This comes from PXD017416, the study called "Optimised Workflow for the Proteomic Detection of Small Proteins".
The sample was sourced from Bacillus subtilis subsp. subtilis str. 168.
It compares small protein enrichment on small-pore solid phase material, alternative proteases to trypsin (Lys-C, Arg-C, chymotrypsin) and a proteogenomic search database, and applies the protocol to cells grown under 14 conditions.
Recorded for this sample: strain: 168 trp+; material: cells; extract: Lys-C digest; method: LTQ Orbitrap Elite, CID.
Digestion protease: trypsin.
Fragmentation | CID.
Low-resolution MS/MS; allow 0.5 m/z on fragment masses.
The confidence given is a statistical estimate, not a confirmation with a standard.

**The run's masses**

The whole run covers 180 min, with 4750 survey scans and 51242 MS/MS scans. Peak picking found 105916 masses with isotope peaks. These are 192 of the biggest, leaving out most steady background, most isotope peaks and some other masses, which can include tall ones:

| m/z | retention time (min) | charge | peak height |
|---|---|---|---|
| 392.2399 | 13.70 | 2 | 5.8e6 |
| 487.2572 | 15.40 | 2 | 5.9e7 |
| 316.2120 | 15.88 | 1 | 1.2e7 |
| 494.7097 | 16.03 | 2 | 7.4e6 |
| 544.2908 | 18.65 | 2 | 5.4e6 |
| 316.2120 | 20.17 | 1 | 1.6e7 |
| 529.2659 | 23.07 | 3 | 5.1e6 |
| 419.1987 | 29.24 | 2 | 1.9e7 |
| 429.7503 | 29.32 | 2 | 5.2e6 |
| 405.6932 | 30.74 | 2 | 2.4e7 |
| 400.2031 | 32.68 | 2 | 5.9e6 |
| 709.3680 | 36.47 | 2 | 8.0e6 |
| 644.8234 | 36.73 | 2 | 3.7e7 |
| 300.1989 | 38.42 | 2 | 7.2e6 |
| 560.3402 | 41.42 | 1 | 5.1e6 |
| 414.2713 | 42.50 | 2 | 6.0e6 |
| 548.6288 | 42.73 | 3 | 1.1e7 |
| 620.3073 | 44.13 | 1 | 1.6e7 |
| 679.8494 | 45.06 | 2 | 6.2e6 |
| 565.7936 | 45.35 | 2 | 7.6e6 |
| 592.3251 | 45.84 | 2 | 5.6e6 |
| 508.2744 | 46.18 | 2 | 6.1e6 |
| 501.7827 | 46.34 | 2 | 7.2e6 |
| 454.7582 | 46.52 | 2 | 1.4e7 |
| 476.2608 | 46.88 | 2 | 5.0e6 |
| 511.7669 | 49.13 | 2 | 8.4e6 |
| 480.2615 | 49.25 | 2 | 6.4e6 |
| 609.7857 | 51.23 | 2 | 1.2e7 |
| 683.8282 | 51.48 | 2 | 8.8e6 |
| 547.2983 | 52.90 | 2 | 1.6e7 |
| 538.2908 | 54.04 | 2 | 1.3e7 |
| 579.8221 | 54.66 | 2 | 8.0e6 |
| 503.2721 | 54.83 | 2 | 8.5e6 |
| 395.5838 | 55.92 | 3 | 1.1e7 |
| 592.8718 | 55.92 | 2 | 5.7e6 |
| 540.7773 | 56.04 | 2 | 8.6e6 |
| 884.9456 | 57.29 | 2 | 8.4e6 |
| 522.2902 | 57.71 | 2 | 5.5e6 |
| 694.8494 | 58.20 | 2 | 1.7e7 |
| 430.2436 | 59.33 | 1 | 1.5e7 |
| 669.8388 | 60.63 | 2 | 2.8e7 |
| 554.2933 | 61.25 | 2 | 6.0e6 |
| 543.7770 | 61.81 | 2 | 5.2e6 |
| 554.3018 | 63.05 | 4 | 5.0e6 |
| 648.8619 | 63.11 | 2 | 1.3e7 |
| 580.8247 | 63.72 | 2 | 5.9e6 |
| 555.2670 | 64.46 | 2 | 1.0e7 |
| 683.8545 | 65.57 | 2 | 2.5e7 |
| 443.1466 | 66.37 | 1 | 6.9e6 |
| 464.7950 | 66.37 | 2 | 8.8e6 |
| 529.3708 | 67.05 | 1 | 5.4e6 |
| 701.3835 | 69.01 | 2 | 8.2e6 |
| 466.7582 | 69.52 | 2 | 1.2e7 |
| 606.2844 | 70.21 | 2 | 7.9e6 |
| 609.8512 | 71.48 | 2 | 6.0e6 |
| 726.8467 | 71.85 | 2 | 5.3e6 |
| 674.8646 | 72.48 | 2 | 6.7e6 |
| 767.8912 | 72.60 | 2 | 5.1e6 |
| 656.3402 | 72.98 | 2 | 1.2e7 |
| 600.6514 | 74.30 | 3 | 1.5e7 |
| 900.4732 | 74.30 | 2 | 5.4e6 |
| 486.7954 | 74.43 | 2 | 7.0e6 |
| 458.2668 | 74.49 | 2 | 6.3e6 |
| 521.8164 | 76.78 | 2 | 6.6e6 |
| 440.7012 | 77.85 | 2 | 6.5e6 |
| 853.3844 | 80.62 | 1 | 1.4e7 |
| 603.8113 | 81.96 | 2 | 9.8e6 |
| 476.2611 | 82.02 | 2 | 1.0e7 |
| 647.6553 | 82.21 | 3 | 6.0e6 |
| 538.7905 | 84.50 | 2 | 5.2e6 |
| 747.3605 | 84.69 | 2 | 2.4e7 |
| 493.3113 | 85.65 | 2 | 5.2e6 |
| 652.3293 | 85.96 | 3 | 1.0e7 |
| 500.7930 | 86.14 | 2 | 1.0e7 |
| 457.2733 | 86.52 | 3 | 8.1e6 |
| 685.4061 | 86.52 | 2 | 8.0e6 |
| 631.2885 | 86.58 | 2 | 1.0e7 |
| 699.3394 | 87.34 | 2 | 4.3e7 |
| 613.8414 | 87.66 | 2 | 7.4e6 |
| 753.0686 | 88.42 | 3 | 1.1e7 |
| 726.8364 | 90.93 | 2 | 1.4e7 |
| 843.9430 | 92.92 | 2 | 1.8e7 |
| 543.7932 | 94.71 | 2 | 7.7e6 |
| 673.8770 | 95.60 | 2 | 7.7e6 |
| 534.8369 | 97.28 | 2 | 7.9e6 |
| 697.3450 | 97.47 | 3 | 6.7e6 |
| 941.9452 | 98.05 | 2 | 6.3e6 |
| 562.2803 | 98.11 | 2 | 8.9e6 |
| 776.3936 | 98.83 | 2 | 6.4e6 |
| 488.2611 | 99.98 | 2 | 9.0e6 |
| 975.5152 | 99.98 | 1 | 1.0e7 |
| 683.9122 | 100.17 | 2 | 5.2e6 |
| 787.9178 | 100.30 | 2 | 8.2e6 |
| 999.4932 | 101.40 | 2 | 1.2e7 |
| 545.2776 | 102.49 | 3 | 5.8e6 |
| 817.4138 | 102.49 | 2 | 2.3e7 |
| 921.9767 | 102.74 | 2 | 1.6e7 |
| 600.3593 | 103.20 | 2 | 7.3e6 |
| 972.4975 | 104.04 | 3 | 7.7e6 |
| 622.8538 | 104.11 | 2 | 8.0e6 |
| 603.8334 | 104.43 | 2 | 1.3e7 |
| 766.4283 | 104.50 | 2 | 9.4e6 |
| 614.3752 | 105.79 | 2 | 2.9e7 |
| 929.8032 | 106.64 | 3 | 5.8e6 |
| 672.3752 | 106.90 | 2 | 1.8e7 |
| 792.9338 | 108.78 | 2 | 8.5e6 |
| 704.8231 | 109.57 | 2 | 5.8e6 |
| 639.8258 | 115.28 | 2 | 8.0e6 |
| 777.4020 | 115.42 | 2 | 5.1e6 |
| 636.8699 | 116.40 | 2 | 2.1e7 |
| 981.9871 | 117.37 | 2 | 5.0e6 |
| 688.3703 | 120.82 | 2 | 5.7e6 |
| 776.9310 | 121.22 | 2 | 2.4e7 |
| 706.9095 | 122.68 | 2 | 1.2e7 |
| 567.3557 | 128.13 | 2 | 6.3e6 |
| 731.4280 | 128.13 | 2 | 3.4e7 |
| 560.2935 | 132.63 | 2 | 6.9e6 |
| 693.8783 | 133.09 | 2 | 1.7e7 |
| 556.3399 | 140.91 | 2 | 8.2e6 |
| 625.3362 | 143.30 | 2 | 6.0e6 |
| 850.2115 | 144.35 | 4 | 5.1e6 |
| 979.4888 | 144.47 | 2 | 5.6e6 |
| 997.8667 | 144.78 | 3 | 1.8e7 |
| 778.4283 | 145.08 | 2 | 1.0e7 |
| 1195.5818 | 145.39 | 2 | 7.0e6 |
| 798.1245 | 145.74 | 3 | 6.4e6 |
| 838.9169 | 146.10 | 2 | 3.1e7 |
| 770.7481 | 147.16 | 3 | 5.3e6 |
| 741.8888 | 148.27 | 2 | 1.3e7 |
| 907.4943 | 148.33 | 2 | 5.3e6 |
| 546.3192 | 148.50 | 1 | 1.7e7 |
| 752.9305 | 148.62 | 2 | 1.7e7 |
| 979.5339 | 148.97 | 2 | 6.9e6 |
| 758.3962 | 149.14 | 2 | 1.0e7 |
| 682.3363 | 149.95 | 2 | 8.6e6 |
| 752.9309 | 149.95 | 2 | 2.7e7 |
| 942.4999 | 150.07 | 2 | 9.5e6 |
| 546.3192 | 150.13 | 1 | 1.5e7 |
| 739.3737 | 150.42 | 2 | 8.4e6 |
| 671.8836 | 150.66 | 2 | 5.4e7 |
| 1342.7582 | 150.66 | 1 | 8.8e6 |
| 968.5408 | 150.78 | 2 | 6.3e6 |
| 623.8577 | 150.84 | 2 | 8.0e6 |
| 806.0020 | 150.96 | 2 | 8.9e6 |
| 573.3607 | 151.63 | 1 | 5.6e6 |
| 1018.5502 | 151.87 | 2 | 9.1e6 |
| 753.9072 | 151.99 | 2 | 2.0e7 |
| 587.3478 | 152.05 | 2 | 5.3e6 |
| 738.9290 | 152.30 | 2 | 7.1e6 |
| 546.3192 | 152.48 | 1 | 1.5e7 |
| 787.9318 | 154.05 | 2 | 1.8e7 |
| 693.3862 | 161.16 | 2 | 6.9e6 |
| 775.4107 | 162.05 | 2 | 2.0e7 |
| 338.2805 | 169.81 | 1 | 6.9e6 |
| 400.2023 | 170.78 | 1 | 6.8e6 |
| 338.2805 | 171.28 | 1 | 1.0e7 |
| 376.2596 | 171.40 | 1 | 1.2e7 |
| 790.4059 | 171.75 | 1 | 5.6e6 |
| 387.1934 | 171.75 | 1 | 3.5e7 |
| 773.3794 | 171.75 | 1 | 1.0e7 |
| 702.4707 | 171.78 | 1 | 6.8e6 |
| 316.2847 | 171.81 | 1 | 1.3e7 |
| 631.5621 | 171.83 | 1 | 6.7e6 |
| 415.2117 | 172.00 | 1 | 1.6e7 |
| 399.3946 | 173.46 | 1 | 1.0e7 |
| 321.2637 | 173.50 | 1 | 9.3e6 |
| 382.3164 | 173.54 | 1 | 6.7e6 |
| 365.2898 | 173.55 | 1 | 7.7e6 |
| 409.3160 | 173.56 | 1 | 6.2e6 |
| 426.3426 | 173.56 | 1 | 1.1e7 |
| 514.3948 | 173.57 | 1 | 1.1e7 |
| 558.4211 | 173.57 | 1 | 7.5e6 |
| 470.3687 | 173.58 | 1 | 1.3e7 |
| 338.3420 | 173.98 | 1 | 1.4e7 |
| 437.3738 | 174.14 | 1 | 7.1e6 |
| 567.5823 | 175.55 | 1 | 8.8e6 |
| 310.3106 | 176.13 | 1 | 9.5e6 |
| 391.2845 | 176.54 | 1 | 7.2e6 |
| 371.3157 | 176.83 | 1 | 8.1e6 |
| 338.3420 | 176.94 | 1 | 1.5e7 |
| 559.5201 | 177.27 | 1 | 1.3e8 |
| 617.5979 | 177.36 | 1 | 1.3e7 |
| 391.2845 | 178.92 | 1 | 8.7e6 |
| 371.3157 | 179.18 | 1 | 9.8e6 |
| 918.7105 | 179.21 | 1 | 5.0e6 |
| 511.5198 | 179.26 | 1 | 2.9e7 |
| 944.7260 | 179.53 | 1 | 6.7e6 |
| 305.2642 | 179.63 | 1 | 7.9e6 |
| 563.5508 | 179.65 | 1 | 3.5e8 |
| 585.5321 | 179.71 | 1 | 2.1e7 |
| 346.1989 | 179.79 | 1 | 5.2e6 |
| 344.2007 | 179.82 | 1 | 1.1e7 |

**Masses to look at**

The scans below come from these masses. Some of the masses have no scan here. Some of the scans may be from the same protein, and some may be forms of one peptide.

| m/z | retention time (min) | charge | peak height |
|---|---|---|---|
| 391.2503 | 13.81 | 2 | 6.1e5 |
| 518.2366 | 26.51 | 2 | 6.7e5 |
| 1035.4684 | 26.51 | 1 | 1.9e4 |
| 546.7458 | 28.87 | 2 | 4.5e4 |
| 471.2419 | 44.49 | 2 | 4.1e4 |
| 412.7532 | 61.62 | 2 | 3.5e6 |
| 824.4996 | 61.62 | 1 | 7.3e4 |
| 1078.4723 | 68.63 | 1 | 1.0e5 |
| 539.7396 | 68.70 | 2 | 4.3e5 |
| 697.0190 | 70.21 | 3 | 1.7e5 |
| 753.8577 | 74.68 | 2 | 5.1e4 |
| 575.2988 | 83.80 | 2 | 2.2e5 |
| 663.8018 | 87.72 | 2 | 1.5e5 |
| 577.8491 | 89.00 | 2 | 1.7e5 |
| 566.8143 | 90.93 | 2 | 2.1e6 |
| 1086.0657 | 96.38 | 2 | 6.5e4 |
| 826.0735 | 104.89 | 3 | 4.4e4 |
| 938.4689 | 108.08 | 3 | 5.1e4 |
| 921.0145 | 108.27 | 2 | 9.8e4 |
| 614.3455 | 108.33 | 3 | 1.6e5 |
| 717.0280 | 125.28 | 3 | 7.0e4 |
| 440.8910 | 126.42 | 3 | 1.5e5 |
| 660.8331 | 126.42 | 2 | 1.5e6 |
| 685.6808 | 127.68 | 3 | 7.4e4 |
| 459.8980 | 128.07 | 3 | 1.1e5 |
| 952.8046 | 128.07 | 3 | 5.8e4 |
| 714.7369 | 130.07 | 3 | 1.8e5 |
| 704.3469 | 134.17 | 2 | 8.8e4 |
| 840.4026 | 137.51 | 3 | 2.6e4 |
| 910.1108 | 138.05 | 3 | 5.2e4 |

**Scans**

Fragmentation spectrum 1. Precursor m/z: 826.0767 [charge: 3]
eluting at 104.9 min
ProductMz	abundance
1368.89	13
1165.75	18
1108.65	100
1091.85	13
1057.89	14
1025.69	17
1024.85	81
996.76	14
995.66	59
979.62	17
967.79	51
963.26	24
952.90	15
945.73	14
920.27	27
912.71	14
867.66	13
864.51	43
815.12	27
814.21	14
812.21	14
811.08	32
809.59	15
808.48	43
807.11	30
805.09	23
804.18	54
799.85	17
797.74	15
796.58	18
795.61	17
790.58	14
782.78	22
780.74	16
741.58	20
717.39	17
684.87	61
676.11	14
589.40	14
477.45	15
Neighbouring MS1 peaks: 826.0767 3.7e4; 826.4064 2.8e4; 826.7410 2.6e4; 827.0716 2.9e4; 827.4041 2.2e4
Candidate peptides:
  LAMLRSESGYPYIMFQDNVNK (prob. 0.70)
  LAMIRSESGYPYIMFQDNVNK (prob. 0.15)
The sequence fits with Ile and with Leu.
Ion assignments, assuming the first: 589.40 is y5; 717.39 is y6; 864.51 is y7; 995.66 is y8; 1024.85 is y17++; 741.58 is b13++; 807.11 is b14++; 1165.75 is b20++; 676.11 is b12-H2O++ or y11-H2O++; 684.87 is y11++ or b12++; 1108.65 is y9 or b10; 1368.89 is y11 or b12; 996.76 is y8 isotope

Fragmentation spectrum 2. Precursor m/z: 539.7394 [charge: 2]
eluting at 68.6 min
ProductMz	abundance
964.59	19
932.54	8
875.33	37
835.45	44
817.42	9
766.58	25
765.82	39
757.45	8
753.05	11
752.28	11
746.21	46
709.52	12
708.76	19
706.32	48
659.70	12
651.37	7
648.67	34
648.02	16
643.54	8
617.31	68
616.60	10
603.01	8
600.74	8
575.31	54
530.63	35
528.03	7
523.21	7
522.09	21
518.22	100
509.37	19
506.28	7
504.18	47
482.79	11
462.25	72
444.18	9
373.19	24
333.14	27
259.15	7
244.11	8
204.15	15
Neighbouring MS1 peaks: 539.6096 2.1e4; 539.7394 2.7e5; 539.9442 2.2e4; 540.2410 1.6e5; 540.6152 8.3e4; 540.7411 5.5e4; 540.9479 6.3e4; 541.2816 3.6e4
Candidate peptides:
  [+43.0058]-AEEMIEEGK (prob. 0.90)
Ion assignments: 204.15 is y2; 333.14 is y3; 462.25 is y4; 575.31 is y5; 706.32 is y6; 835.45 is y7; 964.59 is y8; 482.79 is y8++; 244.11 is b2; 373.19 is b3; 504.18 is b4; 617.31 is b5; 746.21 is b6; 875.33 is b7; 444.18 is y4-H2O; 817.42 is y7-H2O; 530.63 is parent-H2O++

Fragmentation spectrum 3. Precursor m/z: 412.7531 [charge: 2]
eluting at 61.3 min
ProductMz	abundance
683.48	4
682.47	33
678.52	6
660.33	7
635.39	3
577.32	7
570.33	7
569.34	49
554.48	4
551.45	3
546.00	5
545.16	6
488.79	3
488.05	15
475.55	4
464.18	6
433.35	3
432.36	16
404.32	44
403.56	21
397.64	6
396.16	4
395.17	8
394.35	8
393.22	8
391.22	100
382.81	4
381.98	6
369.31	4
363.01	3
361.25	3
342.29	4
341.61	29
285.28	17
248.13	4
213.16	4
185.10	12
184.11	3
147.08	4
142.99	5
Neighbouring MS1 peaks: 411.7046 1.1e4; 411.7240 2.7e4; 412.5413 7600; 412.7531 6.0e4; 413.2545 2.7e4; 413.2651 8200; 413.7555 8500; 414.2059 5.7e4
Candidate peptides:
  [+43.0058]-VIHALTK (prob. 0.85)
Ion assignments: 147.08 is y1; 248.13 is y2; 361.25 is y3; 432.36 is y4; 569.34 is y5; 285.28 is y5++; 682.47 is y6; 341.61 is y6++; 142.99 is b1; 393.22 is b3; 464.18 is b4; 577.32 is b5; 678.52 is b6; 660.33 is b6-H2O; 403.56 is parent-H2O++; 433.35 is y4 isotope; 570.33 is y5 isotope; 683.48 is y6 isotope

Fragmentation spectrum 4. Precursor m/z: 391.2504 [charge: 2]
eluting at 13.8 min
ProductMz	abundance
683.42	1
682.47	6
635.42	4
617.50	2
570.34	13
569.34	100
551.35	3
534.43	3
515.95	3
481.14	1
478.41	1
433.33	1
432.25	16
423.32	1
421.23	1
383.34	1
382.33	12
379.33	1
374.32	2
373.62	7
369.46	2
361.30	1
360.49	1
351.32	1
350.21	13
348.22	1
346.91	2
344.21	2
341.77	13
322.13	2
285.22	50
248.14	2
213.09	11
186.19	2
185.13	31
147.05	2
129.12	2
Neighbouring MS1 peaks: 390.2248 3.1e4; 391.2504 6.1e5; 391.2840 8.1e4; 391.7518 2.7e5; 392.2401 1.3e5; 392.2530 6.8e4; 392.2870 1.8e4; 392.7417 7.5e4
Relative to scan 3, the neutral mass is about 43.01 Da lighter. The peaks in common include scan 3's y4, y5, y5++, y6 and y6++. Moved by the same mass: scan 3's b3 to 350.21, b5 to 534.43, b6 to 635.42.
Candidate peptides:
  VIHALTK (prob. 0.99)
Ion assignments: 432.25 is y4; 569.34 is y5; 285.22 is y5++; 682.47 is y6; 341.77 is y6++; 213.09 is b2; 350.21 is b3; 534.43 is b5; 635.42 is b6; 551.35 is y5-H2O; 185.13 is a2; 382.33 is parent-H2O++; 351.32 is b3 isotope; 433.33 is y4 isotope; 570.34 is y5 isotope; 683.42 is y6 isotope

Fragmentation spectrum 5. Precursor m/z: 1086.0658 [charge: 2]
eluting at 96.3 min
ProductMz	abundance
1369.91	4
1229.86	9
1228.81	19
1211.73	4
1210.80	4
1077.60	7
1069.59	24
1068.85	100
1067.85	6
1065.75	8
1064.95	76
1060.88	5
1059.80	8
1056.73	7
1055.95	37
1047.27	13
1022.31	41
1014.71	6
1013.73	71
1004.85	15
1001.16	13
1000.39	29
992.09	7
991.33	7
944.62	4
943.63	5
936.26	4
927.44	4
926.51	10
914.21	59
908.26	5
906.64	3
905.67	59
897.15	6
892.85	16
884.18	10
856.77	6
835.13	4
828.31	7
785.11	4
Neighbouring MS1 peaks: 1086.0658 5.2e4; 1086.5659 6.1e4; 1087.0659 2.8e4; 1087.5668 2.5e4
Candidate peptides:
  [+43.0058]-EANVSFHDRLREITDVVK (prob. 0.35)
Ion assignments: 1228.81 is y10; 1000.39 is y17++; 828.31 is b7; 914.21 is b15++; 1210.80 is y10-H2O; 926.51 is b8-NH3; 927.44 is b8-NH3 isotope; 1229.86 is y10 isotope

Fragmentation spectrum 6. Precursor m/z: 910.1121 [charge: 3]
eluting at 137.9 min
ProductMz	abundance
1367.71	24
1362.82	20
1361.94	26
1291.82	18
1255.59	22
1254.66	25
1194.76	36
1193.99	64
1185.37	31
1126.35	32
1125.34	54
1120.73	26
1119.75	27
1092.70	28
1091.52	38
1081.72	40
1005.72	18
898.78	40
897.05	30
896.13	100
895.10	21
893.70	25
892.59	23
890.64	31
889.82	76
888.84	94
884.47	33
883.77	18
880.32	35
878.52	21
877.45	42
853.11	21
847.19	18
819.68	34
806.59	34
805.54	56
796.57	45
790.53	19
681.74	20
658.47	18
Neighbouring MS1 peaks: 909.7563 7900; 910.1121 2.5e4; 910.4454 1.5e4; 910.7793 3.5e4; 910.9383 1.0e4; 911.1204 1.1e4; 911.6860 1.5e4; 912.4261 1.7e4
Candidate peptides:
  [+43.0058]-EAVHSYFVDYINQNTVFFHNLK (prob. 0.75)
Ion assignments: 658.47 is y5; 805.54 is y6; 1005.72 is y8; 1119.75 is y9; 681.74 is y11++; 819.68 is y13++; 1081.72 is y17++; 1125.34 is y18++; 1193.99 is y19++; 853.11 is y21+++; 877.45 is b7; 1091.52 is b9; 1254.66 is b10; 1367.71 is b11; 1291.82 is b21++; 806.59 is y6 isotope; 878.52 is b7 isotope; 1092.70 is b9 isotope; 1255.59 is b10 isotope

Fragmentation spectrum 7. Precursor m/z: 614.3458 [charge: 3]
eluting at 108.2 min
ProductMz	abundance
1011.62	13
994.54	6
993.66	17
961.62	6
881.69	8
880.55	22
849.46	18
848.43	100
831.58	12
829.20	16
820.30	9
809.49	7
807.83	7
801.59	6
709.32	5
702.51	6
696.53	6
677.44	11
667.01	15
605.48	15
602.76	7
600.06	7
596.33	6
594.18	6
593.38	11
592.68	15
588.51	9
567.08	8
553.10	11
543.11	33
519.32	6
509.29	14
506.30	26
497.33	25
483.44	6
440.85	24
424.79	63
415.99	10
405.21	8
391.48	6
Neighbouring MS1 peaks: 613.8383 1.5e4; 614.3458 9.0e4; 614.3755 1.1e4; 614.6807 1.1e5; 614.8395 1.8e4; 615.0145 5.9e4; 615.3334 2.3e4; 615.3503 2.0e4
Candidate peptides:
  IAPNITVK[+43.0058]IPMTSDGLK (prob. 0.40)
Ion assignments: 519.32 is y5; 848.43 is y8; 424.79 is y8++; 961.62 is y9; 567.08 is y10++; 667.01 is y12++; 829.20 is y15++; 553.10 is y15+++; 509.29 is b5; 709.32 is b7; 880.55 is b8; 440.85 is b8++; 993.66 is b9; 497.33 is b9++; 593.38 is b6-NH3; 696.53 is b13-H2O++; 849.46 is y8 isotope; 881.69 is b8 isotope; 994.54 is b9 isotope

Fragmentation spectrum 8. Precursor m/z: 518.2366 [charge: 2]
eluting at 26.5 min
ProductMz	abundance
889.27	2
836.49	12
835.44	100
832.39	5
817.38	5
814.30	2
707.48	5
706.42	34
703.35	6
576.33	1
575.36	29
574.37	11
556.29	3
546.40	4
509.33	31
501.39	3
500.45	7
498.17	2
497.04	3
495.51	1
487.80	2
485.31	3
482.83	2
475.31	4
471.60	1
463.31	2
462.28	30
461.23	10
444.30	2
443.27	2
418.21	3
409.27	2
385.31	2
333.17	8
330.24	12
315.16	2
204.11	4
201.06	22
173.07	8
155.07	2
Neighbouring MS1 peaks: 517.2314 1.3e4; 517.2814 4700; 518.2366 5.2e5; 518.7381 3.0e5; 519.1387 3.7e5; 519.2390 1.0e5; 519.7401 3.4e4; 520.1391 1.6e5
Relative to scan 2, this peptide measures about 43.01 Da lighter. Shared peaks include scan 2's y2, y3, y4, y5, y6, y7 and y8++. Shifted by that mass: scan 2's b2 to 201.06, b3 to 330.24, b4 to 461.23, b5 to 574.37, b6 to 703.35.
Candidate peptides:
  AEEMIEEGK (prob. 0.99)
Ion assignments: 204.11 is y2; 333.17 is y3; 462.28 is y4; 575.36 is y5; 706.42 is y6; 835.44 is y7; 418.21 is y7++; 482.83 is y8++; 201.06 is b2; 330.24 is b3; 461.23 is b4; 574.37 is b5; 703.35 is b6; 832.39 is b7; 817.38 is y7-H2O; 556.29 is b5-H2O; 173.07 is a2; 546.40 is a5; 509.33 is parent-H2O++; 463.31 is y4 isotope; 576.33 is y5 isotope; 707.48 is y6 isotope; 836.49 is y7 isotope

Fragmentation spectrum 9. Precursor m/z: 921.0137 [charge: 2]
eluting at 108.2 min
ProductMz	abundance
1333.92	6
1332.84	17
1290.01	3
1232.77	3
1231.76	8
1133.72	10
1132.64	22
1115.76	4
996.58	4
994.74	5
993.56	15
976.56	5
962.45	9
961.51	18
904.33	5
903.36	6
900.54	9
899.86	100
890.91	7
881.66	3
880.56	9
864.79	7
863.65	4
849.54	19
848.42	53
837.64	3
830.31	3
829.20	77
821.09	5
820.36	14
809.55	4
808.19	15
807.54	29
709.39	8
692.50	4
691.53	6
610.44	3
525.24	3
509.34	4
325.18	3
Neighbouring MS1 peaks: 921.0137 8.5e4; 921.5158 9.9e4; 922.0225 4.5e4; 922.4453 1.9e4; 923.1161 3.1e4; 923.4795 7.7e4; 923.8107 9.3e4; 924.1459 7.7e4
Candidate peptides:
  IAPNITVK[+43.0058]IPMTSDGLK (prob. 0.40)
Ion assignments: 848.42 is y8; 961.51 is y9; 1132.64 is y10; 1231.76 is y11; 1332.84 is y12; 829.20 is y15++; 864.79 is y16++; 509.34 is b5; 610.44 is b6; 709.39 is b7; 880.56 is b8; 993.56 is b9; 691.53 is b7-H2O; 863.65 is b8-NH3; 976.56 is b9-NH3; 849.54 is y8 isotope; 881.66 is b8 isotope; 962.45 is y9 isotope; 994.74 is b9 isotope; 1133.72 is y10 isotope; 1232.77 is y11 isotope; 1333.92 is y12 isotope

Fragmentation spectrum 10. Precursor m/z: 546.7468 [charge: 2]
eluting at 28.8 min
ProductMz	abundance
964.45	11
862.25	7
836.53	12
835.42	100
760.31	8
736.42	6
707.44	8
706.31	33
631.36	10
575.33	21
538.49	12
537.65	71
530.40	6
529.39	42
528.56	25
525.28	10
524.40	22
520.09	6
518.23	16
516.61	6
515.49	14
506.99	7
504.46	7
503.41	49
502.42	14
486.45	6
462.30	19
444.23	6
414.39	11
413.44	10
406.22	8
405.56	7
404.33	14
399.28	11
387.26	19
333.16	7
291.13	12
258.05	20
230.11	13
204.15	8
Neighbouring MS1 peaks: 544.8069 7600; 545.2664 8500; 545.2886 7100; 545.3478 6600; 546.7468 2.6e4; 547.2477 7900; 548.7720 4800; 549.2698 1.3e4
Against scan 8, the neutral mass is about 57.02 Da heavier. Recurring here: scan 8's y2, y3, y4, y5, y6 and y7. Moved by the same mass: scan 8's b2 to 258.05, b3 to 387.26, b4 to 518.23, b5 to 631.36, b6 to 760.31.
Candidate peptides:
  [+57.0215]-AEEMIEEGK (prob. 0.85)
Ion assignments: 204.15 is y2; 333.16 is y3; 462.30 is y4; 575.33 is y5; 706.31 is y6; 835.42 is y7; 964.45 is y8; 258.05 is b2; 387.26 is b3; 518.23 is b4; 631.36 is b5; 760.31 is b6; 444.23 is y4-H2O; 230.11 is a2; 537.65 is parent-H2O++; 707.44 is y6 isotope; 836.53 is y7 isotope

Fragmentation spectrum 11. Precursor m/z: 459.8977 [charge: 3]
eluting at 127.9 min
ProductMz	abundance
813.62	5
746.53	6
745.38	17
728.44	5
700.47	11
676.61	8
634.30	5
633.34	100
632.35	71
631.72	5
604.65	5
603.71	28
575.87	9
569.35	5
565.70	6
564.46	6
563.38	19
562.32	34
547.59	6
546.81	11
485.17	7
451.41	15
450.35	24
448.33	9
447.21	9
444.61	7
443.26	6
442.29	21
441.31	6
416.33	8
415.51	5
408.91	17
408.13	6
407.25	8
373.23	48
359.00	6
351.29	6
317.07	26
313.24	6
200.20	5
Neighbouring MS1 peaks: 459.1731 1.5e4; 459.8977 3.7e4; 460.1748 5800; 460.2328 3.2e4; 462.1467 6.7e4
Candidate peptides:
  [+57.0215]-GIEQFLADWNK (prob. 0.70)
Ion assignments: 562.32 is y4; 633.34 is y5; 575.87 is y9++; 485.17 is b4; 745.38 is b6; 373.23 is b6++; 408.91 is b7++; 200.20 is a2; 317.07 is y5++ or b5++; 447.21 is y3 or y7++; 632.35 is b5 or y10++; 634.30 is y5 isotope

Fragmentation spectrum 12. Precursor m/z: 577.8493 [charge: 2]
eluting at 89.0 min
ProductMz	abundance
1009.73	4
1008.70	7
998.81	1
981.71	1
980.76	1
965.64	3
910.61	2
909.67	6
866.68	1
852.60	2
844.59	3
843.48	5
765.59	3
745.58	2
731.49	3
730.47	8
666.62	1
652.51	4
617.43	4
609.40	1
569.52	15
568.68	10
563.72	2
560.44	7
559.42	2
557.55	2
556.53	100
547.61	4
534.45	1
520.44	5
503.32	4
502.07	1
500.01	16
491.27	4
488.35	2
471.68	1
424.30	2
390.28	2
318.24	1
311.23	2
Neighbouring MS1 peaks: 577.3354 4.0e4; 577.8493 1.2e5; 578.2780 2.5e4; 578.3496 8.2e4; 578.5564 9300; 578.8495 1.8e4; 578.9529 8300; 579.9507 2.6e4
Candidate peptides:
  [+43.0058]-IPRIELSGVK (prob. 0.85)
Ion assignments: 503.32 is y5; 500.01 is y9++; 652.51 is b5; 765.59 is b6; 852.60 is b7; 909.67 is b8; 1008.70 is b9; 568.68 is parent-H2O++; 910.61 is b8 isotope; 1009.73 is b9 isotope

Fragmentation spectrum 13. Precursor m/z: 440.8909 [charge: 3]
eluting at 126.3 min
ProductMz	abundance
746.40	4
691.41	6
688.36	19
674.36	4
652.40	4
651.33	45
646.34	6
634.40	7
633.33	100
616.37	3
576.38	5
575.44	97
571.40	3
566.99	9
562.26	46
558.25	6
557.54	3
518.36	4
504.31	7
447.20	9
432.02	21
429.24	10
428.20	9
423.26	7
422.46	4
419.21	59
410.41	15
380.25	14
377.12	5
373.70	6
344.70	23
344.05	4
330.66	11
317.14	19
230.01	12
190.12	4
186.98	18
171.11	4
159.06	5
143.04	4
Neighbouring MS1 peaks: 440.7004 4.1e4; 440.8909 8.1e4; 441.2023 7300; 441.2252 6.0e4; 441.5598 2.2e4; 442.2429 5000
Candidate peptides:
  GIEQFLADWNK (prob. 0.99)
Ion assignments: 447.20 is y3; 562.26 is y4; 633.33 is y5; 317.14 is y5++; 746.40 is y6; 373.70 is y6++; 171.11 is b2; 428.20 is b4; 688.36 is b6; 344.70 is b6++; 380.25 is b7++; 566.99 is y9-H2O++; 558.25 is b5-NH3; 143.04 is a2; 575.44 is y9++ or b5; 159.06 is imm. W; 634.40 is y5 isotope

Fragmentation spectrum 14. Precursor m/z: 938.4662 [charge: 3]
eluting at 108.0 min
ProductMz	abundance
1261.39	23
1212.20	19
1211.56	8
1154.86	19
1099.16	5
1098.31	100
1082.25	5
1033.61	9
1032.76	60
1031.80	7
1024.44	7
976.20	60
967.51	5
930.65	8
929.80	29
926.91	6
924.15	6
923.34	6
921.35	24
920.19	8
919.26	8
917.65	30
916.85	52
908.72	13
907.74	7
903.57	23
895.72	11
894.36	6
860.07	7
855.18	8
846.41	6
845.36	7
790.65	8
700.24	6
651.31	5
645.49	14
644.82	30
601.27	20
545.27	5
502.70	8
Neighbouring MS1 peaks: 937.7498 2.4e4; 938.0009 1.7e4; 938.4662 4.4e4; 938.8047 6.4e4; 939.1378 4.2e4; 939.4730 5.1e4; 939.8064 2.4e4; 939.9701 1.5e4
Candidate peptides:
  EYVNLMINQEYQPSTPTFLNAGRK (prob. 0.99)
Ion assignments: 545.27 is y5; 644.82 is y12++; 790.65 is y14++; 855.18 is y15++; 919.26 is y16++; 976.20 is y17++; 651.31 is y17+++; 1032.76 is y18++; 1098.31 is y19++; 1154.86 is y20++; 1211.56 is y21++; 1261.39 is y22++; 895.72 is y23+++; 601.27 is b5-H2O; 845.36 is b7-H2O

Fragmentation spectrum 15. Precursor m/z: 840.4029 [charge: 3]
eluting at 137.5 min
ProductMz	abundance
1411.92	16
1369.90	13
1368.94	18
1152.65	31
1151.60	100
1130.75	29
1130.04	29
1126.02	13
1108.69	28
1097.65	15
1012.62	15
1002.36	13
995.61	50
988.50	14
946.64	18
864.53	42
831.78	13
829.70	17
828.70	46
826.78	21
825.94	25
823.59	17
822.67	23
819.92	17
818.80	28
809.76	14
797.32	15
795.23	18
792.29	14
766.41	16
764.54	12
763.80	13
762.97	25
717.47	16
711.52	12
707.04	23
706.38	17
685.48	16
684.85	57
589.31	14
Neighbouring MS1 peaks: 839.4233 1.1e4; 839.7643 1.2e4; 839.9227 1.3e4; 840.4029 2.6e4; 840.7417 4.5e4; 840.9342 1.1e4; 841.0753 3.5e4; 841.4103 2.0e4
Candidate peptides:
  [+43.0058]-LAMLRSESGYPYIMFQDNVNK (prob. 0.50)
  [+43.0058]-LAMIRSESGYPYIMFQDNVNK (prob. 0.10)
The sequence fits with Ile and with Leu.
Ion assignments, assuming the first: 589.31 is y5; 717.47 is y6; 864.53 is y7; 995.61 is y8; 1108.69 is y9; 1368.94 is y11; 684.85 is y11++; 766.41 is y12++; 795.23 is y13++; 946.64 is y16++; 988.50 is b9; 1151.60 is b10; 1411.92 is b12; 706.38 is b12++; 762.97 is b13++; 828.70 is b14++; 1130.04 is b19++; 1152.65 is b10 isotope; 1369.90 is y11 isotope

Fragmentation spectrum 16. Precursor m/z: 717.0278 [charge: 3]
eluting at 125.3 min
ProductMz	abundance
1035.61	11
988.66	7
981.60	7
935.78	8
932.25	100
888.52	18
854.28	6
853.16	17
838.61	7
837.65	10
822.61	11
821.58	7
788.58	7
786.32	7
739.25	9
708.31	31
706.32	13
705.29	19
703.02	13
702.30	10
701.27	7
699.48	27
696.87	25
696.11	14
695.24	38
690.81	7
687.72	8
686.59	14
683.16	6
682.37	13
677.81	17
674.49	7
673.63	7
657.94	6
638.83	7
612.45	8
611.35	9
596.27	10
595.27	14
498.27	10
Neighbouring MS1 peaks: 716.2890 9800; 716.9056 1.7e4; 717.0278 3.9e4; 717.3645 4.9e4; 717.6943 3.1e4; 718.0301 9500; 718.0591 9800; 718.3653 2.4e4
Candidate peptides:
  [+43.0058]-GSVSAEVISLKAEEMIEEGK (prob. 0.80)
Ion assignments: 1035.61 is y9; 638.83 is y11++; 682.37 is y12++; 739.25 is y13++; 853.16 is y15++; 888.52 is y16++; 932.25 is y17++; 981.60 is y18++; 786.32 is b8; 657.94 is b13++

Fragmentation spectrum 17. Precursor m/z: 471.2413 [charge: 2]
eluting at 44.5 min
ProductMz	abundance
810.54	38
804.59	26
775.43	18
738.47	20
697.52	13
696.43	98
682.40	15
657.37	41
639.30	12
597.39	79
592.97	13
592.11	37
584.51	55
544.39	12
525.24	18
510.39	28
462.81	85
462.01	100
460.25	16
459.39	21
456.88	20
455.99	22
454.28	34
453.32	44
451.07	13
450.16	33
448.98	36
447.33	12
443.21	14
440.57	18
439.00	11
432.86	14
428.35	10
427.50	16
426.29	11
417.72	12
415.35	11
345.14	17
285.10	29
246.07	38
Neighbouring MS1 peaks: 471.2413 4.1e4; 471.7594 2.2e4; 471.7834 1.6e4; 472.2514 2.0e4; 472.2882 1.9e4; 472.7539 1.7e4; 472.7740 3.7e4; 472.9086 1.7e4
Candidate peptides:
  MNVSYLSK (prob. 0.95)
Ion assignments: 510.39 is y4; 597.39 is y5; 696.43 is y6; 810.54 is y7; 246.07 is b2; 345.14 is b3; 462.01 is parent-H2O++; 697.52 is y6 isotope

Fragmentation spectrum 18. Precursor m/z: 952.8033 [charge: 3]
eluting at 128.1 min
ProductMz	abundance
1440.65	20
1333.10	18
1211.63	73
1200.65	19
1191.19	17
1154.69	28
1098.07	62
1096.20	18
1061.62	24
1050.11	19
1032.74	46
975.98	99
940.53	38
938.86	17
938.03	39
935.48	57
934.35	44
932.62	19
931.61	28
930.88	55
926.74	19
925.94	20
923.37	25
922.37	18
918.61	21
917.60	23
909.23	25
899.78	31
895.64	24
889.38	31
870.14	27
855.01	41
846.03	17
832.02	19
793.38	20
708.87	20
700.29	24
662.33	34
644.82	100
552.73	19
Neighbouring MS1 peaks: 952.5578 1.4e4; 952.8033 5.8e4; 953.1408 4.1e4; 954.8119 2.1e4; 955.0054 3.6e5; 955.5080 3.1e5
Candidate peptides:
  [+43.0058]-EYVNLMINQEYQPSTPTFLNAGRK (prob. 0.35)
Ion assignments: 552.73 is y10++; 644.82 is y12++; 708.87 is y13++; 855.01 is y15++; 1032.74 is y18++; 1098.07 is y19++; 1154.69 is y20++; 1211.63 is y21++; 895.64 is y23+++; 662.33 is b5; 793.38 is b6; 1440.65 is b11; 846.03 is y15-H2O++; 975.98 is y17++ or b16++

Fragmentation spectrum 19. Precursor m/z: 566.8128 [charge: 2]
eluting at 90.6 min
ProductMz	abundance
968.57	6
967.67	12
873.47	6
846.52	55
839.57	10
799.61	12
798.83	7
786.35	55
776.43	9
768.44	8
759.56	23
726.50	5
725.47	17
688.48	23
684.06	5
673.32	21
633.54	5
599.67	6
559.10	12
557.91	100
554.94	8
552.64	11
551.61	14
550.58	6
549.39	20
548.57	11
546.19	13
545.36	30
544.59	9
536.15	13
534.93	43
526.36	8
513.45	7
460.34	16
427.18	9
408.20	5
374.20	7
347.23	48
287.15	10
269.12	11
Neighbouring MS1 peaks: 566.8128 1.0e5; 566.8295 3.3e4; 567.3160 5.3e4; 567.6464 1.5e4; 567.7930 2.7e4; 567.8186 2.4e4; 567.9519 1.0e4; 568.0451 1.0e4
Candidate peptides:
  [+43.0058]-GSVSAEVISLK (prob. 0.75)
Ion assignments: 347.23 is y3; 460.34 is y4; 688.48 is y6; 759.56 is y7; 846.52 is y8; 287.15 is b3; 374.20 is b4; 673.32 is b7; 786.35 is b8; 873.47 is b9; 269.12 is b3-H2O; 427.18 is b5-H2O; 768.44 is b8-H2O; 557.91 is parent-H2O++

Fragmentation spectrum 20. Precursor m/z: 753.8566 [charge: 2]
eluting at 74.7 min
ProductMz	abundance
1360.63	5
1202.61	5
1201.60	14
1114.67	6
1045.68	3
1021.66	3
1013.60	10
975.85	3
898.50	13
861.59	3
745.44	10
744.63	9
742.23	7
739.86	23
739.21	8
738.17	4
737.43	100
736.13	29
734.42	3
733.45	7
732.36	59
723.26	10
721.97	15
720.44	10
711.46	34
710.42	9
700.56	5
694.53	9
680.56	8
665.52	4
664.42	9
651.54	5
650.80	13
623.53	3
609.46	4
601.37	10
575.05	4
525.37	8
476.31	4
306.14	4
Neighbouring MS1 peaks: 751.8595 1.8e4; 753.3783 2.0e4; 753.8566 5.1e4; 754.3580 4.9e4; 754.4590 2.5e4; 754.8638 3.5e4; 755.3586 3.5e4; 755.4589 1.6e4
Candidate peptides:
  [+43.0058]-YVSTDFSPKYEK (prob. 0.85)
Ion assignments: 664.42 is y5; 898.50 is y7; 1013.60 is y8; 1114.67 is y9; 1201.60 is y10; 601.37 is y10++; 650.80 is y11++; 306.14 is b2; 609.46 is b5; 1360.63 is b11; 476.31 is b4-H2O; 665.52 is y5 isotope; 1202.61 is y10 isotope

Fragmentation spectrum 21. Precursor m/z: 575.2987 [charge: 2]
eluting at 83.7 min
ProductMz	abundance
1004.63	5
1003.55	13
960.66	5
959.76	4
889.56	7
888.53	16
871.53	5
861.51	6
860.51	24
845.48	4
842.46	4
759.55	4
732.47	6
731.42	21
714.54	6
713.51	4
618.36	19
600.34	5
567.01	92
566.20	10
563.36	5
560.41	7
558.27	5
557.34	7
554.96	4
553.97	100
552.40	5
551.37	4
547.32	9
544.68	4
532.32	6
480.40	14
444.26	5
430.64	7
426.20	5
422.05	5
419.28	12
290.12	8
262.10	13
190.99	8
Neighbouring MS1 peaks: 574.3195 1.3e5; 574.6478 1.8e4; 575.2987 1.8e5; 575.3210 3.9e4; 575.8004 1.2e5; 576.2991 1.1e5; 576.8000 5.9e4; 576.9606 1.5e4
Candidate peptides:
  [+43.0058]-FVELAREDK (prob. 0.90)
Ion assignments: 547.32 is y4; 618.36 is y5; 731.42 is y6; 860.51 is y7; 480.40 is y8++; 190.99 is b1; 290.12 is b2; 419.28 is b3; 532.32 is b4; 759.55 is b6; 888.53 is b7; 1003.55 is b8; 600.34 is y5-H2O; 713.51 is y6-H2O; 842.46 is y7-H2O; 871.53 is b7-NH3; 262.10 is y2 or a2; 566.20 is parent-H2O++; 732.47 is y6 isotope; 861.51 is y7 isotope; 889.56 is b7 isotope; 1004.63 is b8 isotope

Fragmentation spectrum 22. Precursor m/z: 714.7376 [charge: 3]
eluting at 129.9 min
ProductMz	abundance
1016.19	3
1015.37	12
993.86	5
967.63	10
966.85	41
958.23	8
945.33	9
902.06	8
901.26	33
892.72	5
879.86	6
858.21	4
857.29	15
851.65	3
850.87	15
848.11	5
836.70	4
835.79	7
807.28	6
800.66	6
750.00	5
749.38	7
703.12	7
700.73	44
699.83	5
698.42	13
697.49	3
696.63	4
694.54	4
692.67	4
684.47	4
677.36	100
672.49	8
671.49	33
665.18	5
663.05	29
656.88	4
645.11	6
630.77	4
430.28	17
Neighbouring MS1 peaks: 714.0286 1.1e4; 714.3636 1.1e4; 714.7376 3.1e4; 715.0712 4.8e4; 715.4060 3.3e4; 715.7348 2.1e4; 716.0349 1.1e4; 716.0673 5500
Candidate peptides: not identified

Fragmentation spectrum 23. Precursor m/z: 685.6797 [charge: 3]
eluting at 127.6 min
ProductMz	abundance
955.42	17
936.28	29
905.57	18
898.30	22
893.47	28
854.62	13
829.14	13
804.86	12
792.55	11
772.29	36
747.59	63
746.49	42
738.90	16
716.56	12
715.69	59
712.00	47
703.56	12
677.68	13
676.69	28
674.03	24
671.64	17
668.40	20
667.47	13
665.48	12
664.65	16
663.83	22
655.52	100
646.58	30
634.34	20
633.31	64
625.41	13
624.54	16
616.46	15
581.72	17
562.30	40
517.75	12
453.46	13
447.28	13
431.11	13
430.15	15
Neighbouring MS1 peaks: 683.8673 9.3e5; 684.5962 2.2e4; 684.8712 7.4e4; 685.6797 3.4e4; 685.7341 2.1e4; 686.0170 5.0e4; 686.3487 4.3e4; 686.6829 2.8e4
Compared with scan 13, this peptide measures about 734.37 Da heavier. Recurring here: scan 13's y3, y4 and y5. Moved by the same mass, divided by the ion's charge: that scan's b2 to 905.57 (b8 here), b6++ to 712.00 (b12++ here), b7++ to 747.59 (b13++ here).
Candidate peptides:
  HPLTDK[+43.0058]GIEQFLADWNK (prob. 0.55)
  [+43.0058]-HPLTDKGIEQFLADWNK (prob. 0.30)
Positional isomers that this scan does not fully resolve.
Ion assignments, assuming the first: 447.28 is y3; 562.30 is y4; 633.31 is y5; 893.47 is y7; 854.62 is y14++; 792.55 is b7; 905.57 is b8; 453.46 is b8++; 517.75 is b9++; 655.52 is b11++; 712.00 is b12++; 747.59 is b13++; 804.86 is b14++; 898.30 is b15++; 646.58 is b11-H2O++; 746.49 is y6 or y12++; 634.34 is y5 isotope

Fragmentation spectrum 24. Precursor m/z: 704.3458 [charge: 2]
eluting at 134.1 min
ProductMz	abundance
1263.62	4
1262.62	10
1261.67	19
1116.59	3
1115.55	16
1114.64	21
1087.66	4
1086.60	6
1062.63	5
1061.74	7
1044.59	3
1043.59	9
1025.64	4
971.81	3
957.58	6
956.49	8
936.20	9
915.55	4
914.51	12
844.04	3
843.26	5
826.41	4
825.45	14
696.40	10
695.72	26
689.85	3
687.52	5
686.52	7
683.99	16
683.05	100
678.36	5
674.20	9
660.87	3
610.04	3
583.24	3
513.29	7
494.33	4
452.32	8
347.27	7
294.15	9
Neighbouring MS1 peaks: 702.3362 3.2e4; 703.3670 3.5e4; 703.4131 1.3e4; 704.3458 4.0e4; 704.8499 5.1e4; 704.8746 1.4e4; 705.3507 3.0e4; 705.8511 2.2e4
Candidate peptides:
  [+43.0058]-FRFPSFMSAFK (prob. 0.80)
Ion assignments: 294.15 is y2; 452.32 is y4; 583.24 is y5; 914.51 is y8; 494.33 is b3; 678.36 is b5; 825.45 is b6; 956.49 is b7; 1043.59 is b8; 1114.64 is b9; 1261.67 is b10; 1025.64 is b8-H2O; 1086.60 is a9; 695.72 is parent-H2O++; 826.41 is b6 isotope; 915.55 is y8 isotope; 1115.55 is b9 isotope; 1262.62 is b10 isotope

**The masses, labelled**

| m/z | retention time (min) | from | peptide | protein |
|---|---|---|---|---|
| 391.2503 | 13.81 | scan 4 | VIHALTK | tal |
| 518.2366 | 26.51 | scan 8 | AEEMIEEGK | tal |
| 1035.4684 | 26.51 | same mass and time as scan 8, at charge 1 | AEEMIEEGK | tal |
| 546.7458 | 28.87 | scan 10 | [+57.0215]-AEEMIEEGK | tal |
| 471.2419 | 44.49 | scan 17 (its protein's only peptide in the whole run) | MNVSYLSK | yppF (rests on one peptide) |
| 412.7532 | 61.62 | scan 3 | [+43.0058]-VIHALTK | tal |
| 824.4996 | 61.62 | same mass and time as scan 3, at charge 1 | [+43.0058]-VIHALTK | tal |
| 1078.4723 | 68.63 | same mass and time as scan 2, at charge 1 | [+43.0058]-AEEMIEEGK | tal |
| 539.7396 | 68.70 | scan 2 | [+43.0058]-AEEMIEEGK | tal |
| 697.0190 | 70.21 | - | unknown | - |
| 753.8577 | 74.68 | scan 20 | [+43.0058]-YVSTDFSPKYEK | nrdE |
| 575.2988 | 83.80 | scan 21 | [+43.0058]-FVELAREDK | nrdE |
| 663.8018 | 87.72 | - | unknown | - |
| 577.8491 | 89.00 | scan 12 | [+43.0058]-IPRIELSGVK | acpK |
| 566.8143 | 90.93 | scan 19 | [+43.0058]-GSVSAEVISLK (uncertain) | tal, if the peptide is right |
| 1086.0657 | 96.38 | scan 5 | [+43.0058]-EANVSFHDRLREITDVVK (only a guess) | tal, if the peptide is right |
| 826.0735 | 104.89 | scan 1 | LAMLRSESGYPYIMFQDNVNK (I or L uncertain) | nrdE |
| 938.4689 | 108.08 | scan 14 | EYVNLMINQEYQPSTPTFLNAGRK | nrdE |
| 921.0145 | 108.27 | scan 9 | IAPNITVK[+43.0058]IPMTSDGLK (only a guess) | tal, if the peptide is right |
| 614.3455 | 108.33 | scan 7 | IAPNITVK[+43.0058]IPMTSDGLK (only a guess) | tal, if the peptide is right |
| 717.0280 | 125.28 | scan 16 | [+43.0058]-GSVSAEVISLKAEEMIEEGK (uncertain) | tal, if the peptide is right |
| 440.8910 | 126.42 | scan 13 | GIEQFLADWNK | tal |
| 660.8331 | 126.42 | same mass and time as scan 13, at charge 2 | GIEQFLADWNK | tal |
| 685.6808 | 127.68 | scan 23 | HPLTDK[+43.0058]GIEQFLADWNK (site uncertain) | tal |
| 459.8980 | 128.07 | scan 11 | [+57.0215]-GIEQFLADWNK (uncertain) | tal, if the peptide is right |
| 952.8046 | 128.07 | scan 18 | [+43.0058]-EYVNLMINQEYQPSTPTFLNAGRK (only a guess) | nrdE, if the peptide is right |
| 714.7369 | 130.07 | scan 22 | unknown | - |
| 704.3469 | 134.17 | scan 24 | [+43.0058]-FRFPSFMSAFK (uncertain) | nrdE (or a close relative), if the peptide is right |
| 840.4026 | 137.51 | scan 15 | [+43.0058]-LAMLRSESGYPYIMFQDNVNK (uncertain) | nrdE, if the peptide is right |
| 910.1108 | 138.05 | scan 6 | [+43.0058]-EAVHSYFVDYINQNTVFFHNLK (uncertain) | nrdE, if the peptide is right |

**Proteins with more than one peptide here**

- Scans 1, 14, 20 and 21: 4 peptides of Ribonucleoside-diphosphate reductase subunit alpha (nrdE, P50620). These scans cover residues 139-162, 288-296, 346-366 and 531-542 of its 700 residues. Scans 6, 15, 18 and 24 may belong here too.
- Scans 2, 3, 4, 8, 10, 13 and 23: 4 peptides of Transaldolase (tal, P19669). These scans cover residues 64-72 and 189-212 of its 212 residues. Scans 5, 7, 9, 11, 16 and 19 may belong here too.